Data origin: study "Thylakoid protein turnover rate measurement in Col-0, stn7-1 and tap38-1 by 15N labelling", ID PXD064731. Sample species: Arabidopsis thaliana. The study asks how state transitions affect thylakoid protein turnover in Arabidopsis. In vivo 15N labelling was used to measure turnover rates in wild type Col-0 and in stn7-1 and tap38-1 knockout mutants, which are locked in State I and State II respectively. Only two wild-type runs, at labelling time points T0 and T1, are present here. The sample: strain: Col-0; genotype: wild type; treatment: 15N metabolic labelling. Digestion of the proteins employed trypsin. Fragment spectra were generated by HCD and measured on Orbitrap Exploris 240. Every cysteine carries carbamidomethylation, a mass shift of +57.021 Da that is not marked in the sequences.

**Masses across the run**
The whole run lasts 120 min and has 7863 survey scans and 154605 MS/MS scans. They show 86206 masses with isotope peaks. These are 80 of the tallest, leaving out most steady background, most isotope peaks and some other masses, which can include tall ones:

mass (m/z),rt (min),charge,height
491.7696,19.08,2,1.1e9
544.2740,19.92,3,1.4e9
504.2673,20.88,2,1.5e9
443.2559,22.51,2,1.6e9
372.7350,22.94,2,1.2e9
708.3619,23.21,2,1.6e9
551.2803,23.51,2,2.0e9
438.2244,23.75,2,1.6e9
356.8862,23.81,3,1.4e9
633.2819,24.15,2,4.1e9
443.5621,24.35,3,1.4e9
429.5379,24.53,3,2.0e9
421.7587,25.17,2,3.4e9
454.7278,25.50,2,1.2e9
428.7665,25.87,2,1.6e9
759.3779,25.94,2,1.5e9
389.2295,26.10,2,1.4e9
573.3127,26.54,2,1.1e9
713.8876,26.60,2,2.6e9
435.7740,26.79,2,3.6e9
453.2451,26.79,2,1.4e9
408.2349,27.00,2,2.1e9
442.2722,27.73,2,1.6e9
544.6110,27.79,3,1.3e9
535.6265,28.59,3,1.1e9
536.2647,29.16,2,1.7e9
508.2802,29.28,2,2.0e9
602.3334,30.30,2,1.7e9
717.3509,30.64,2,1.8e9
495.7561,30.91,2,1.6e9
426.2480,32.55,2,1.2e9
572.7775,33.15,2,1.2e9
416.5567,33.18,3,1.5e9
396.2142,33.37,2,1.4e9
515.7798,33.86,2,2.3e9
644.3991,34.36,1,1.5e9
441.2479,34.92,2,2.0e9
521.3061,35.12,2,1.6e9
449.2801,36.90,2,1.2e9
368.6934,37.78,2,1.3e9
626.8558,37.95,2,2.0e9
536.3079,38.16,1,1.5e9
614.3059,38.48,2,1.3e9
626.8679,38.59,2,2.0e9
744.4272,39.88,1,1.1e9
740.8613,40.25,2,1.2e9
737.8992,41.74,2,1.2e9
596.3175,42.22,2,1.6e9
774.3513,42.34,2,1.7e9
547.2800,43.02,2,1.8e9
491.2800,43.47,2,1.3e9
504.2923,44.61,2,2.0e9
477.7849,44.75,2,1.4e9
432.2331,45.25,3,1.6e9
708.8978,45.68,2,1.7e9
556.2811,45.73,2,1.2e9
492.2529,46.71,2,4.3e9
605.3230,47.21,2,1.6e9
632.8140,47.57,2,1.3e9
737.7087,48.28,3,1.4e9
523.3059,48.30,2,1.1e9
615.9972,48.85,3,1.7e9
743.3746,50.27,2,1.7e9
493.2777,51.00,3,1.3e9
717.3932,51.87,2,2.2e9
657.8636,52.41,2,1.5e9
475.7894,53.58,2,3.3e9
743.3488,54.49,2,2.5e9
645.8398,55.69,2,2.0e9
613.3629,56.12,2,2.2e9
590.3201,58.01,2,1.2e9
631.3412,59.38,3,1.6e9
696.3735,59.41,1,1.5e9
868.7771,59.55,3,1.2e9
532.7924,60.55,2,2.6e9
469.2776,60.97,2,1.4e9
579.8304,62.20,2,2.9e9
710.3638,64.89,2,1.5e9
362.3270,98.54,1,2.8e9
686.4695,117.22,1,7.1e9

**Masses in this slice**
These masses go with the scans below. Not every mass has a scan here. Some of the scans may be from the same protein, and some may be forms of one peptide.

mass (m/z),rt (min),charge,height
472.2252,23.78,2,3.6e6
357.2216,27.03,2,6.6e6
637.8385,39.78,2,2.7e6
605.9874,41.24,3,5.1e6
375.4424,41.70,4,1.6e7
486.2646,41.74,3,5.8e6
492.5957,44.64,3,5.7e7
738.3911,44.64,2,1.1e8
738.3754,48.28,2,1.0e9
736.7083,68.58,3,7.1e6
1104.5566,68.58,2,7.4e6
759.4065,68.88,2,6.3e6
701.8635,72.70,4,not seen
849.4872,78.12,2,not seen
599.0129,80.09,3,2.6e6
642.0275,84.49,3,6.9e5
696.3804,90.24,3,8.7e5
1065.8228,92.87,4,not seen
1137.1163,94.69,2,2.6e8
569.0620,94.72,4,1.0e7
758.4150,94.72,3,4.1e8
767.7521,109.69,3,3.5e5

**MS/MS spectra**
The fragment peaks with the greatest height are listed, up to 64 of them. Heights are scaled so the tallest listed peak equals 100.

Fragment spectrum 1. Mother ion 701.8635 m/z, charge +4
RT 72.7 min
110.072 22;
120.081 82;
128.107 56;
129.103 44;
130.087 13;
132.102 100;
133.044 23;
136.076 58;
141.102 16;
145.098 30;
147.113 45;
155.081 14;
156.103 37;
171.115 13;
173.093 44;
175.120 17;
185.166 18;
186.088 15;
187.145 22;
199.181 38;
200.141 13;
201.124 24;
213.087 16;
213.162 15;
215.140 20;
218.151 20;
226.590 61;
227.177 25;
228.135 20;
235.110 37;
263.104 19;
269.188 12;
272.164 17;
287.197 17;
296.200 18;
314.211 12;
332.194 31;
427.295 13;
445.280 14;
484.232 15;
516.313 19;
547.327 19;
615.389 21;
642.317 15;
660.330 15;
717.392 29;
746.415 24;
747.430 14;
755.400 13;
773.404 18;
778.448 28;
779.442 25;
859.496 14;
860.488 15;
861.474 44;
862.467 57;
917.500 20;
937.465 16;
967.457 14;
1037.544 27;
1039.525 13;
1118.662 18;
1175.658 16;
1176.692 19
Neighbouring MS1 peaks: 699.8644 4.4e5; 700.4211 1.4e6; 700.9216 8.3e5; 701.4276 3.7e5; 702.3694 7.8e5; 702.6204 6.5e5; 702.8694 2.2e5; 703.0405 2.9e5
Possible peptides:
1. TAVATDTILNQQGQNVICVYVAIGQK, 90%
From: ATP synthase subunit alpha, chloroplastic (atpA, P56757)
Ions assigned:
y1-H2O 129.103
y1-NH3 130.087
imm C(cam) 133.044
imm Y 136.076
a2 145.098
y1 147.113
b2-H2O 155.081
b2 173.093
b3 272.164
y3 332.194
y4 445.280
y5 516.313
y6 615.389
b7-H2O 642.317
b7 660.330
y13(2+) 746.415
b8-H2O 755.400
b8 773.404
y7 778.448
y8-NH3 860.488
y9 1037.544

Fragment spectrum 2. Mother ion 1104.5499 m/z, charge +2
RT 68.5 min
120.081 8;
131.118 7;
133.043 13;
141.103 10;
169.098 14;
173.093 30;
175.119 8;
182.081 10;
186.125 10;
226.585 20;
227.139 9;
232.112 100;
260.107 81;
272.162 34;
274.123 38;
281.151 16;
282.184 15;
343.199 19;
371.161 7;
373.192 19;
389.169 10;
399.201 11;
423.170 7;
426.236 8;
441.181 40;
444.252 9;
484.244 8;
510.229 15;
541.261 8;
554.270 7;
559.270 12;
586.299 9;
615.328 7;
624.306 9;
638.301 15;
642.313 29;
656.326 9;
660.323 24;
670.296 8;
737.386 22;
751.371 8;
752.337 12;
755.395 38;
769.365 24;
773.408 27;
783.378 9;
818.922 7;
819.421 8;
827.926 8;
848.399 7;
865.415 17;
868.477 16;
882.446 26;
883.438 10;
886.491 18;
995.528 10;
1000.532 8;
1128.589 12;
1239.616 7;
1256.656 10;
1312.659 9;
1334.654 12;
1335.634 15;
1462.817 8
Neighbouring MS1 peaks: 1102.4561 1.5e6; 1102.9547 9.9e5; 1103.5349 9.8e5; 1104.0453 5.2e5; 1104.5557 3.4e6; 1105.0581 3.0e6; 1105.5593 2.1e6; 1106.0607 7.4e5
Against scan 1, this peptide measures about 596.34 Da lighter. The peaks in common include scan 1's b2, b3, b7 and b8.
Possible peptides:
1. TAVATDTILNQQGQNVICVY, 99%
From: ATP synthase subunit alpha, chloroplastic (atpA, P56757)
Ions assigned:
imm C(cam) 133.043
b2 173.093
y1 182.081
b3 272.162
y2 281.151
b4 343.199
internal VIC 373.192
internal ATDT 389.169
internal GQNV 399.201
y3-H2O 423.170
b5-H2O 426.236
y3 441.181
b5 444.252
b6-H2O 541.261
y4 554.270
b6 559.270
b7-H2O 642.313
b7 660.323
b8-H2O 755.395
b8 773.408
b9-H2O 868.477
b9 886.491
b10 1000.532
b11 1128.589
b12-NH3 1239.616
b12 1256.656

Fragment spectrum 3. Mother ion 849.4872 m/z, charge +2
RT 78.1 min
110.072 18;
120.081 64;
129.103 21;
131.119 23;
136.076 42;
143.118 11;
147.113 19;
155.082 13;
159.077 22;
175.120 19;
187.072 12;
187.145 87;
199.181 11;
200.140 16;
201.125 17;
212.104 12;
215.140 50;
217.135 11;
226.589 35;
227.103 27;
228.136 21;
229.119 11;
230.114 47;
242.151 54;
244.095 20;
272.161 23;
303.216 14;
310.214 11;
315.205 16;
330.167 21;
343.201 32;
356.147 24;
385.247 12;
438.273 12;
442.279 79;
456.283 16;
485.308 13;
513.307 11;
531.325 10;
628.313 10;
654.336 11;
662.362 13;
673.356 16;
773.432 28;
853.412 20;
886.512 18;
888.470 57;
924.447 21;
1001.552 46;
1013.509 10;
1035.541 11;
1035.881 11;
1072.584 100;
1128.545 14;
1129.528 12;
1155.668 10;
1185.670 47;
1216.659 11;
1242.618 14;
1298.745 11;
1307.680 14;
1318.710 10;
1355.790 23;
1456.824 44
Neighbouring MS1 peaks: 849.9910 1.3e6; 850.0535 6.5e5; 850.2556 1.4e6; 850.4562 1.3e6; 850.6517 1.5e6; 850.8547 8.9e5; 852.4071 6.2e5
Possible peptides:
1. LQTGLIAIDSMIPIGR, 99%
From: ATP synthase subunit alpha, chloroplastic (atpA, P56757)
Ions assigned:
y1 175.120
b2 242.151
internal TGL 272.161
a3 315.205
b3 343.201
internal TGLI 385.247
y4 442.279
a5 485.308
b5 513.307
y7 773.432
y8 888.470
y9 1001.552
y10 1072.584
y11 1185.670
y12 1298.745
y13 1355.790
y14 1456.824

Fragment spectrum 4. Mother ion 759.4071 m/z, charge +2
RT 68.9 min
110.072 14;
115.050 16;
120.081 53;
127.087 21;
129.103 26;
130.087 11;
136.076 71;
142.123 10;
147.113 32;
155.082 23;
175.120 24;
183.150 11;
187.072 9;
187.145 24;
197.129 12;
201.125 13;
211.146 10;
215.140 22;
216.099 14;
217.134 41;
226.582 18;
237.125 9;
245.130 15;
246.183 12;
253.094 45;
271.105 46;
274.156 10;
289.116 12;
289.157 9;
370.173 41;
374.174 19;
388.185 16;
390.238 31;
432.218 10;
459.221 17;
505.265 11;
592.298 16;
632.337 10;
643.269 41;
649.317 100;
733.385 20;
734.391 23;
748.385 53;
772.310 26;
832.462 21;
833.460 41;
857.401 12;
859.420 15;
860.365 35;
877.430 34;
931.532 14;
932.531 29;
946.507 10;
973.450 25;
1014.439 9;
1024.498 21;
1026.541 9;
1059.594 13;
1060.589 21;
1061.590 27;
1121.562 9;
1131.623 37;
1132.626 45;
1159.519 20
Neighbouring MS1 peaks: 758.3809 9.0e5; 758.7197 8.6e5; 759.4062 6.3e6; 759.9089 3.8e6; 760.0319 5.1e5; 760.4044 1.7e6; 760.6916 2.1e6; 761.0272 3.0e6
Possible peptides:
1. [+43.0058]-ASSVAQVVTSLQER, 90%
From: ATP synthase subunit alpha, chloroplastic (atpA, P56757)
Ions assigned:
b1 115.050
y1 175.120
b3-H2O 271.105
b3 289.116
b4-H2O 370.173
b4 388.185
y3 432.218
b5 459.221
y5 632.337
y6 733.385
y7 832.462
y8 931.532
y9 1059.594

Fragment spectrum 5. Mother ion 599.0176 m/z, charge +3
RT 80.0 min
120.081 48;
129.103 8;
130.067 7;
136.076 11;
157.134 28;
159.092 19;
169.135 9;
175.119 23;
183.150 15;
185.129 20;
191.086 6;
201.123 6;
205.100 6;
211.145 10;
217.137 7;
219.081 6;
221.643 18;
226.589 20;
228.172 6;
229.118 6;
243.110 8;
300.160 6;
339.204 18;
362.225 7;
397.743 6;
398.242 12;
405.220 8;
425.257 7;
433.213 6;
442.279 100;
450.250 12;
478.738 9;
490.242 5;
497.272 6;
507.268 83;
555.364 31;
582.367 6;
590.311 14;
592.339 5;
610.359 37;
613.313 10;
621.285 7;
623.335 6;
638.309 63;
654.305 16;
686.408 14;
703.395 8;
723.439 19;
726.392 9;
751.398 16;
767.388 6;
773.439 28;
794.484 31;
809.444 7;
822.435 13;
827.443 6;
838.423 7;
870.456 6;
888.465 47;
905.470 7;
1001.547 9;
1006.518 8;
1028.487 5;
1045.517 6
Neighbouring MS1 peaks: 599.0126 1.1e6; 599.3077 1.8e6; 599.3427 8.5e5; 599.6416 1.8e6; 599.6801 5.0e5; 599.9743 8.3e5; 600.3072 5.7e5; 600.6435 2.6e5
Against scan 3, this peptide measures about 97.07 Da heavier. The peaks in common include that scan's y1, y4, y7, y8 and y9.
Possible peptides:
1. PLQTGLIAIDSMIPIGR, 99%
From: ATP synthase subunit alpha, chloroplastic (atpA, P56757)
Ions assigned:
internal IA-CO 157.134
y1 175.119
a2 183.150
internal IA 185.129
internal SM-CO 191.086
internal ID-CO 201.123
b2 211.145
internal SM 219.081
y4(2+) 221.643
internal ID 229.118
b3 339.204
y4-NH3 425.257
y4 442.279
b5 497.272
y5 555.364
a6 582.367
b6 610.359
y6 686.408
b7 723.439
y7 773.439
b8 794.484
y8-H2O 870.456
y8 888.465
y9 1001.547

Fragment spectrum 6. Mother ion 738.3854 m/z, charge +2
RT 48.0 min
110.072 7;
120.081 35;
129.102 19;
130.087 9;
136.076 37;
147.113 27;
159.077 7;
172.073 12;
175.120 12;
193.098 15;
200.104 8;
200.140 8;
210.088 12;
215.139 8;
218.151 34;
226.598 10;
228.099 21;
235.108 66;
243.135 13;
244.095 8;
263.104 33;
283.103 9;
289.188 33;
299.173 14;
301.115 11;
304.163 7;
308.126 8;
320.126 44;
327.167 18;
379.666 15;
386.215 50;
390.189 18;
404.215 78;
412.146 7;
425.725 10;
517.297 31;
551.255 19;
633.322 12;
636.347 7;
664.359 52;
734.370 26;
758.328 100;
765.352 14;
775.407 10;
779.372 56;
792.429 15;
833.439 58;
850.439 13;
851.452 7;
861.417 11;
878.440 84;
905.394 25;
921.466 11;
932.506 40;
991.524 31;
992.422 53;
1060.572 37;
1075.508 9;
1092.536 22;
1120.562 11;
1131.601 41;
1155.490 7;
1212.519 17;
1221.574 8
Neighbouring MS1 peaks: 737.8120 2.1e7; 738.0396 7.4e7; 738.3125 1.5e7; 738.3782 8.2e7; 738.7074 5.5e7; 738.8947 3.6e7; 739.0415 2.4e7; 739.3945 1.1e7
Possible peptides:
1. ASSVAQVVTSLQ[+0.9840]ER, 95%
From: ATP synthase subunit alpha, chloroplastic (atpA, P56757)
Ions assigned:
b2 159.077
y1 175.120
b3-H2O 228.099
y2 304.163
b4-H2O 327.167
y5 633.322
y6 734.370
y7 833.439
y8 932.506
y9 1060.572
y10 1131.601

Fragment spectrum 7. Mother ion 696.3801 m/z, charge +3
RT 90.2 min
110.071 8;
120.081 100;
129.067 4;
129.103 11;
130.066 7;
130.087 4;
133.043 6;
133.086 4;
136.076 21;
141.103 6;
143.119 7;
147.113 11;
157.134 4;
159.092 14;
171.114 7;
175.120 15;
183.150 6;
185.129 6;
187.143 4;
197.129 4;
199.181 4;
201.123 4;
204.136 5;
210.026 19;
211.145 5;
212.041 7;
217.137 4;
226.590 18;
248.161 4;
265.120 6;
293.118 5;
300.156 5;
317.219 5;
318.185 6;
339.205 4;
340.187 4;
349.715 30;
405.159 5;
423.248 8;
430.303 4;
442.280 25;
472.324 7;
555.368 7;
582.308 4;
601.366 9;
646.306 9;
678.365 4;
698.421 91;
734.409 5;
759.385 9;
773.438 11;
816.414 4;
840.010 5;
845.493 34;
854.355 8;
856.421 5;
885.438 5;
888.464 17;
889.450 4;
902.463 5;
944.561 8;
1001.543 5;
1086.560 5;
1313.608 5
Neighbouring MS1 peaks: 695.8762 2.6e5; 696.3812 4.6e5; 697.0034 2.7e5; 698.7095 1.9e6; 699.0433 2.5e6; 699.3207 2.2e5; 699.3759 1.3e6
Relative to scan 5, this peptide measures about 292.09 Da heavier. Recurring here: that scan's y1, y4, y5, y7, y8 and y9. Moved by the same mass: that scan's b6 to 902.463 (b8 here).
Possible peptides:
1. YEPLQTGLIAIDSMIPIGR, 90%
From: ATP synthase subunit alpha, chloroplastic (atpA, P56757)
Ions assigned:
imm Y 136.076
y1 175.120
a2 265.120
b2 293.118
y4 442.280
y5 555.368
y7 773.438
b8-NH3 885.438
y8 888.464
b8 902.463
y9 1001.543

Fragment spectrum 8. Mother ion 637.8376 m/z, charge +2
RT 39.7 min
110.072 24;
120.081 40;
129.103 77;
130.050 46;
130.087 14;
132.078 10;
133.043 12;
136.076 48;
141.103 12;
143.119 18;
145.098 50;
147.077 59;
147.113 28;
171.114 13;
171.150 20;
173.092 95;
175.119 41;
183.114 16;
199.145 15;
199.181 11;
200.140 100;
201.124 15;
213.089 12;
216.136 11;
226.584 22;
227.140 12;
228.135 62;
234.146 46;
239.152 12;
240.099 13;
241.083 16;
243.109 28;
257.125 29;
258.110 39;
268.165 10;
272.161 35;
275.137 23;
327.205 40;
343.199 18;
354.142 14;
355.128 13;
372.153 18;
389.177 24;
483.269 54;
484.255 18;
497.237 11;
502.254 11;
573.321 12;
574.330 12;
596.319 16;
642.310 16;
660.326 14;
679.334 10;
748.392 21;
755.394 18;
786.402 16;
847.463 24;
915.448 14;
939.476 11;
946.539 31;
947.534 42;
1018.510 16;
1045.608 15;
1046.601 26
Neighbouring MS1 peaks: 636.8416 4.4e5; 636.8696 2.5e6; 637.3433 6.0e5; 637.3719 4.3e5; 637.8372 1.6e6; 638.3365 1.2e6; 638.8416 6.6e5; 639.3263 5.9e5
Compared with scan 2, this peptide measures about 933.42 Da lighter. Recurring here: scan 2's b2, b3, b4 and b7.
Possible peptides:
1. TAVATDTILNQQ, 99%
From: ATP synthase subunit alpha, chloroplastic (atpA, P56757)
Ions assigned:
y1-NH3 130.050
a2 145.098
y1 147.077
b2 173.092
y2-H2O 257.125
y2-NH3 258.110
b3 272.161
y2 275.137
b4 343.199
y3-NH3 372.153
y3 389.177
y4-H2O 484.255
y4 502.254
b7-H2O 642.310
b7 660.326
b8-H2O 755.394
y8-NH3 915.448

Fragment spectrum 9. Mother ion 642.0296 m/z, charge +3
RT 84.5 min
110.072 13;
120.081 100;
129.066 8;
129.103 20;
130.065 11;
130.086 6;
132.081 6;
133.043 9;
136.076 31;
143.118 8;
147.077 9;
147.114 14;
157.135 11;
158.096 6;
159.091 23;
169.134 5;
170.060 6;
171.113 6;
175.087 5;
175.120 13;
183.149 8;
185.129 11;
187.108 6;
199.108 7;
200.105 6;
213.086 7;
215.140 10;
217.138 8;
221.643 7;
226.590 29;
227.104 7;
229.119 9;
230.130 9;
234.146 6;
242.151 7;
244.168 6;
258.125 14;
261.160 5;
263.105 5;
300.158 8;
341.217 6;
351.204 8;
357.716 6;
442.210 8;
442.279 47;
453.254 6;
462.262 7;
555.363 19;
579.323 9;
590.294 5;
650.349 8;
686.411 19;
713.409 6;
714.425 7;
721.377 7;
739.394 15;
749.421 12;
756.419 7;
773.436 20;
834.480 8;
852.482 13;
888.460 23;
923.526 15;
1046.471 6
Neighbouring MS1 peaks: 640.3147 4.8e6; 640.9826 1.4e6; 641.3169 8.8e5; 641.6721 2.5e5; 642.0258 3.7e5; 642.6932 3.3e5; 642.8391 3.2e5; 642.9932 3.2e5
Against scan 5, the neutral mass is about 129.04 Da heavier. The peaks in common include scan 5's y1, y4, y4(2+), y5, y6, y7 and y8. Shifted by that mass: that scan's b6 to 739.394 (b7 here), b7 to 852.482 (b8 here), b8 to 923.526 (b9 here).
Possible peptides:
1. EPLQTGLIAIDSMIPIGR, 99%
From: ATP synthase subunit alpha, chloroplastic (atpA, P56757)
Ions assigned:
y1 175.120
a2 199.108
y4(2+) 221.643
b2 227.104
internal AID 300.158
y4 442.279
y5 555.363
y6 686.411
b7 739.394
y7 773.436
b8-H2O 834.480
b8 852.482
y8 888.460
b9 923.526

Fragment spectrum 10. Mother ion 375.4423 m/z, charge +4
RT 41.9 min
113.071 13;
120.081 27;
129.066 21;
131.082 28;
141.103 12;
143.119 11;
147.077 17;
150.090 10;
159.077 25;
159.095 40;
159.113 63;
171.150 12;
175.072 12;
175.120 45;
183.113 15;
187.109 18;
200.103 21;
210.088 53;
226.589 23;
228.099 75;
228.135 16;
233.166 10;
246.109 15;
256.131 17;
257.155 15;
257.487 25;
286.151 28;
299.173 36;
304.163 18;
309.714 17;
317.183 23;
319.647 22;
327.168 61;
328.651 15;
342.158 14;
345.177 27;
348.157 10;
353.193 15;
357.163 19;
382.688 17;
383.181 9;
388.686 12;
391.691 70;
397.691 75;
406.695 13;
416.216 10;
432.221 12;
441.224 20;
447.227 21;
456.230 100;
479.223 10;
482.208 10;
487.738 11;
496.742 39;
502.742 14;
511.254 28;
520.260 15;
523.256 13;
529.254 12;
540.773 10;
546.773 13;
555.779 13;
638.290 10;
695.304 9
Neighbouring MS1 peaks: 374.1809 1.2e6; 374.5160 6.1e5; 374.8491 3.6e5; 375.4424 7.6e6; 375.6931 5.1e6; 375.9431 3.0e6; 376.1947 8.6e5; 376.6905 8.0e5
Possible peptides: unknown

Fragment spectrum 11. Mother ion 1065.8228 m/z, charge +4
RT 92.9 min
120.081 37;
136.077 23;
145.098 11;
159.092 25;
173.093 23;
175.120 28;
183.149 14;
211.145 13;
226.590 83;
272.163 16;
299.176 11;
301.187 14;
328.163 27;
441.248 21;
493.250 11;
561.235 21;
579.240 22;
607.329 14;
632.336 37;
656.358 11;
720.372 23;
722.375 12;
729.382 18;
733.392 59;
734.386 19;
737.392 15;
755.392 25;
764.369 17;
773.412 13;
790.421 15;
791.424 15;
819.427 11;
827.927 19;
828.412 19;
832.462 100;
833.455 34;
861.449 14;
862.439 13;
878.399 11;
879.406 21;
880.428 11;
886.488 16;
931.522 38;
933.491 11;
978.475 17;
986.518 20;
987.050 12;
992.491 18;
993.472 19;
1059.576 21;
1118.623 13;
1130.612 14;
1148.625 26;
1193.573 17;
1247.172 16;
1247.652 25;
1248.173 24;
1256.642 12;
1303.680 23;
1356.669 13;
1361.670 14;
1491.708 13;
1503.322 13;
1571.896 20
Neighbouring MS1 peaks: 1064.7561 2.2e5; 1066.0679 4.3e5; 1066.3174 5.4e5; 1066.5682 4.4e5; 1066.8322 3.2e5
Relative to scan 1, this peptide measures about 1455.84 Da heavier. The peaks in common include that scan's b2, b3 and b8.
Possible peptides:
1. TAVATDTILNQQGQNVICVYVAIGQKASSVAQVVTSLQER, 90%
From: ATP synthase subunit alpha, chloroplastic (atpA, P56757)
Ions assigned:
imm Y 136.077
a2 145.098
b2 173.093
y1 175.120
b3 272.163
y5 632.336
y14-NH3(2+) 729.382
y6 733.392
b8-H2O 755.392
b8 773.412
y7 832.462
b9 886.488
y8 931.522
y9 1059.576
y10 1130.612
y23(2+) 1247.172
b12 1256.642
y24(2+) 1303.680

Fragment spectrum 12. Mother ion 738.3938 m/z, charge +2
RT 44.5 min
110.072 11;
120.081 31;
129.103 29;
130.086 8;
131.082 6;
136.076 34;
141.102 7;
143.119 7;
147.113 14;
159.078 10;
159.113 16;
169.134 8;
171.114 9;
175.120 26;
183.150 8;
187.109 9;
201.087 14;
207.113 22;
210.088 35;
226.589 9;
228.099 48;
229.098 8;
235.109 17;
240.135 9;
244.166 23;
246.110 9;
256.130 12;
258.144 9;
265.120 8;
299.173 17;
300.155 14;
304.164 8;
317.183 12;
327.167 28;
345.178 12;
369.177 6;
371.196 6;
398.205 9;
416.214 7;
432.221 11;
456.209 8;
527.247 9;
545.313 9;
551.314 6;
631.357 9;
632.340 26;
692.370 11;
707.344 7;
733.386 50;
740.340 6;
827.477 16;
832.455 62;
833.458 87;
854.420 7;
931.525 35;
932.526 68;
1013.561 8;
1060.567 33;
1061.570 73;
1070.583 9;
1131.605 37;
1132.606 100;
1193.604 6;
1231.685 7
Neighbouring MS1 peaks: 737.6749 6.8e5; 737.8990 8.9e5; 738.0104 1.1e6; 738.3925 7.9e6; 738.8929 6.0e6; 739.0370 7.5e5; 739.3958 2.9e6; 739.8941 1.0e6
The same precursor as scan 6, but 4 min earlier. A modification may sit on another residue here, which would move the fragments between the two sites. Shared peaks include scan 6's b2, y1, y2, y9 and y10.
Possible peptides:
1. ASSVAQ[+0.9840]VVTSLQER, 99%
From: ATP synthase subunit alpha, chloroplastic (atpA, P56757)
Ions assigned:
a2 131.082
b2 159.078
y1 175.120
b3-H2O 228.099
internal SVA-H2O 240.135
b3 246.110
internal SVA 258.144
internal VAQ[+0.9840] 300.155
y2 304.164
a4 317.183
b4-H2O 327.167
b4 345.178
internal LQE 371.196
b5-H2O 398.205
b5 416.214
y3 432.221
b6-H2O 527.247
y5 632.340
y6 733.386
y7 832.455
y8 931.525
y9 1060.567
y10 1131.605

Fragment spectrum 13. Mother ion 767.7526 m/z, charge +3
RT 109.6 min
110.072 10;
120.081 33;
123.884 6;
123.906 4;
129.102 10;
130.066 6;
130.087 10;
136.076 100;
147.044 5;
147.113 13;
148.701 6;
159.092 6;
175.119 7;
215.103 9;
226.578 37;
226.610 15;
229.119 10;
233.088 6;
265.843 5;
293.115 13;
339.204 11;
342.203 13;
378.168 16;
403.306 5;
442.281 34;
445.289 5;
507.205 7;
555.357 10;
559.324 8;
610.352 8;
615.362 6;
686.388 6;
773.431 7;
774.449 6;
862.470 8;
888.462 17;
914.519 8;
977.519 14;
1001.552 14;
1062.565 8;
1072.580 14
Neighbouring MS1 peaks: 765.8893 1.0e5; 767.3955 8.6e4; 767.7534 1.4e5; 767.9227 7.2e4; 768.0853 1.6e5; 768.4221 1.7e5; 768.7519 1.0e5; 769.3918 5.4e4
Compared with scan 7, this peptide measures about 214.12 Da heavier. The peaks in common include scan 7's y1, y4, y5, y7, y8 and y9.
Possible peptides:
1. [+27.9949]-SVYEPLQTGLIAIDSMIPIGR, 85%
From: ATP synthase subunit alpha, chloroplastic (atpA, P56757)
Ions assigned:
imm Y 136.076
y1 175.119
b2 215.103
internal ID 229.119
internal YE 293.115
internal PLQ 339.204
b3 378.168
y4 442.281
b4 507.205
y5 555.357
y7 773.431
y8 888.462
y9 1001.552
y10 1072.580

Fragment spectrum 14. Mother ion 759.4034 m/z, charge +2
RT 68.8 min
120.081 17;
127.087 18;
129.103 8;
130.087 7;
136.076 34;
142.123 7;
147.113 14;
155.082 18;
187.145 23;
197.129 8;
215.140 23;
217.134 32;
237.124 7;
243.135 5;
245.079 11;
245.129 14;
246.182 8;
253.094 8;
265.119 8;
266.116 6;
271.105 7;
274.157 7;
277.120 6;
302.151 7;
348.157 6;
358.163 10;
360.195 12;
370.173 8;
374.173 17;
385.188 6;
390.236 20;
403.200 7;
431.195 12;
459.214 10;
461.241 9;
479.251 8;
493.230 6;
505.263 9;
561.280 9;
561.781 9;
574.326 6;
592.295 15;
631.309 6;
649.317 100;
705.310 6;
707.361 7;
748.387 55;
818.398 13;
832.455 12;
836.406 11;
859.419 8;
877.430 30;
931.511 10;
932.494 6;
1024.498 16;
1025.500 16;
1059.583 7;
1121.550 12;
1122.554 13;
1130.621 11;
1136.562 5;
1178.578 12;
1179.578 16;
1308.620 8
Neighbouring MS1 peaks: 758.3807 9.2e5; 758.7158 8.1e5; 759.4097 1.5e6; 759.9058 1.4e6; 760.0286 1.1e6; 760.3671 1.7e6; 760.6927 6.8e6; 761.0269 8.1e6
Possible peptides:
1. [+43.0058]-ASSVAQVVTSLQER, 35%
From: ATP synthase subunit alpha, chloroplastic (atpA, P56757), if the peptide is right
Ions assigned:
b3-H2O 271.105
b4-H2O 370.173
y7 832.455
y9 1059.583
y10 1130.621

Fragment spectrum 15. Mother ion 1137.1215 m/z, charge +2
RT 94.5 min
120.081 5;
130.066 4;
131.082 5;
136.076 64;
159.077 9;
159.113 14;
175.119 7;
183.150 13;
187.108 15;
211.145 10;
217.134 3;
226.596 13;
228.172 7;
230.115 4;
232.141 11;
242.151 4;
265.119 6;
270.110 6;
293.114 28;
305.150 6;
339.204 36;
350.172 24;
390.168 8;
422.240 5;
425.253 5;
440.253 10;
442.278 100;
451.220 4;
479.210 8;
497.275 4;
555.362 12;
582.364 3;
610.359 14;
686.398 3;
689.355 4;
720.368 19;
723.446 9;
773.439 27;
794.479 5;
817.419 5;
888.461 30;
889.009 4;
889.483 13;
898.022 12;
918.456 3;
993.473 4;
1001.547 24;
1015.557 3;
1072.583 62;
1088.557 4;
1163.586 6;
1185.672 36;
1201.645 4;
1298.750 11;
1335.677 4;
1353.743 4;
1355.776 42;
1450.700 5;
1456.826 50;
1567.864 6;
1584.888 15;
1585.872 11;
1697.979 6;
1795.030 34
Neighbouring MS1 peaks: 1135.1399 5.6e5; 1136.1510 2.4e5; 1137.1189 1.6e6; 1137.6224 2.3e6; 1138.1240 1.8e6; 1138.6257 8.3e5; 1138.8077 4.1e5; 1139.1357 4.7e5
Against scan 13, the neutral mass is about 28.01 Da lighter. Shared peaks include scan 13's y1, y4, y5, y7, y8, y9 and y10. Shifted by that mass: that scan's b4 to 479.210.
Possible peptides:
1. SVYEPLQTGLIAIDSMIPIGR, 99%
From: ATP synthase subunit alpha, chloroplastic (atpA, P56757)
Ions assigned:
internal TG-CO 131.082
imm Y 136.076
internal TG 159.077
a2 159.113
y1 175.119
internal PL-CO 183.150
b2 187.108
internal PL 211.145
internal QT 230.115
y2 232.141
internal LQ 242.151
internal YE-CO 265.119
internal YE 293.114
internal PLQ 339.204
b3 350.172
internal YEP 390.168
y4-NH3 425.253
internal PLQT 440.253
y4 442.278
a4 451.220
b4 479.210
internal PLQTG 497.275
y5 555.362
internal PLQTGL 610.359
y6 686.398
b6 689.355
y7 773.439
b7 817.419
y8 888.461
y17-H2O(2+) 889.009
y17-NH3(2+) 889.483
y17(2+) 898.022
b8 918.456
y9 1001.547
y10 1072.583
b10 1088.557
y11 1185.672
b11 1201.645
y12 1298.750
y13 1355.776
y14 1456.826
y15-NH3 1567.864
y15 1584.888
y16 1697.979
y17 1795.030

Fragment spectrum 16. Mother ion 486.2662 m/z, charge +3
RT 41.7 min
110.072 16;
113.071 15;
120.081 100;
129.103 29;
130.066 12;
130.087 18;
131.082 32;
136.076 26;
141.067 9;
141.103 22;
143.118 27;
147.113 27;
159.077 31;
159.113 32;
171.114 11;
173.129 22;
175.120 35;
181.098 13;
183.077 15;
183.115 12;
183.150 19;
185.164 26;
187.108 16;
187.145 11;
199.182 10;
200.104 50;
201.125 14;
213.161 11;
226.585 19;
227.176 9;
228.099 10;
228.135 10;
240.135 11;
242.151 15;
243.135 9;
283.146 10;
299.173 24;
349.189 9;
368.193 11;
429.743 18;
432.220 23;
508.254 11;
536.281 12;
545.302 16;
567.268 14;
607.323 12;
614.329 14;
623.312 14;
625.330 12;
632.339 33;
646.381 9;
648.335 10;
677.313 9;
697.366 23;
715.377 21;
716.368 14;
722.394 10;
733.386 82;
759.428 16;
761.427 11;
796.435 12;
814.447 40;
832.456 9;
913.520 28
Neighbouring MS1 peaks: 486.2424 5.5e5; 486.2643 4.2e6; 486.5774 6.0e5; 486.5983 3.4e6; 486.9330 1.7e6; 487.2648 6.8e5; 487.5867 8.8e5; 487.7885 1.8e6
Compared with scan 12, this peptide measures about 19.00 Da lighter. The peaks in common include that scan's b2, y1, y3, y5, y6 and y7.
Possible peptides:
1. ASS[-18.0106]VAQVVTSLQER, 50%
2. AS[-18.0106]SVAQVVTSLQER, 10%
3. ASSVAQVVT[-18.0106]SLQER, 10%
4. ASSVAQVVTS[-18.0106]LQER, 10%
From: ATP synthase subunit alpha, chloroplastic (atpA, P56757), if the peptide is right
Ions assigned for the first candidate:
a2 131.082
b2-H2O 141.067
b2 159.077
y1 175.120
a3 200.104
b3 228.099
internal S[-18.0106]VA 240.135
internal VAQ 299.173
internal S[-18.0106]VAQ 368.193
y3 432.220
b6-H2O 508.254
y4 545.302
b7-H2O 607.323
y5-H2O 614.329
b7 625.330
y5 632.339
y6-H2O 715.377
y6-NH3 716.368
y6 733.386
y7-H2O 814.447
y7 832.456
y8-H2O 913.520

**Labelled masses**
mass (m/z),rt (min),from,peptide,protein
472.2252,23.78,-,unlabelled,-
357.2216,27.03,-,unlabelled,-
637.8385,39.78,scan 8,TAVATDTILNQQ,atpA
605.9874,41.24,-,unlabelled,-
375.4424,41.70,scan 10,unlabelled,-
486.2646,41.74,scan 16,ASS[-18.0106]VAQVVTSLQER (uncertain),"atpA, if the peptide is right"
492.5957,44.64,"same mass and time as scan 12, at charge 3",ASSVAQ[+0.9840]VVTSLQER,atpA
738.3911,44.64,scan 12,ASSVAQ[+0.9840]VVTSLQER,atpA
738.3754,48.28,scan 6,ASSVAQVVTSLQ[+0.9840]ER,atpA
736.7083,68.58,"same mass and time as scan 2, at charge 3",TAVATDTILNQQGQNVICVY,atpA
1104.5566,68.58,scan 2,TAVATDTILNQQGQNVICVY,atpA
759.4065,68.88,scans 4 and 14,[+43.0058]-ASSVAQVVTSLQER,atpA
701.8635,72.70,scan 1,TAVATDTILNQQGQNVICVYVAIGQK,atpA
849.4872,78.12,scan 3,LQTGLIAIDSMIPIGR,atpA
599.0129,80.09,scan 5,PLQTGLIAIDSMIPIGR,atpA
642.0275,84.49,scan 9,EPLQTGLIAIDSMIPIGR,atpA
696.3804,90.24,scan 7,YEPLQTGLIAIDSMIPIGR,atpA
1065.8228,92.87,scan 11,TAVATDTILNQQGQNVICVYVAIGQKASSVAQVVTSLQER,atpA
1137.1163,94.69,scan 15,SVYEPLQTGLIAIDSMIPIGR,atpA
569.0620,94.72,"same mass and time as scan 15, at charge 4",SVYEPLQTGLIAIDSMIPIGR,atpA
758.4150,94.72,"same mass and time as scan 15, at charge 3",SVYEPLQTGLIAIDSMIPIGR,atpA
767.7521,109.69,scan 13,[+27.9949]-SVYEPLQTGLIAIDSMIPIGR,atpA

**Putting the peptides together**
- Scans 1, 2, 3, 4, 5, 6, 7, 8, 9, 11, 12, 13 and 15: 10 peptides of ATP synthase subunit alpha, chloroplastic (atpA, P56757). These scans cover residues 142-162 and 177-216 of its 507 residues. Scans 14 and 16 may belong here too.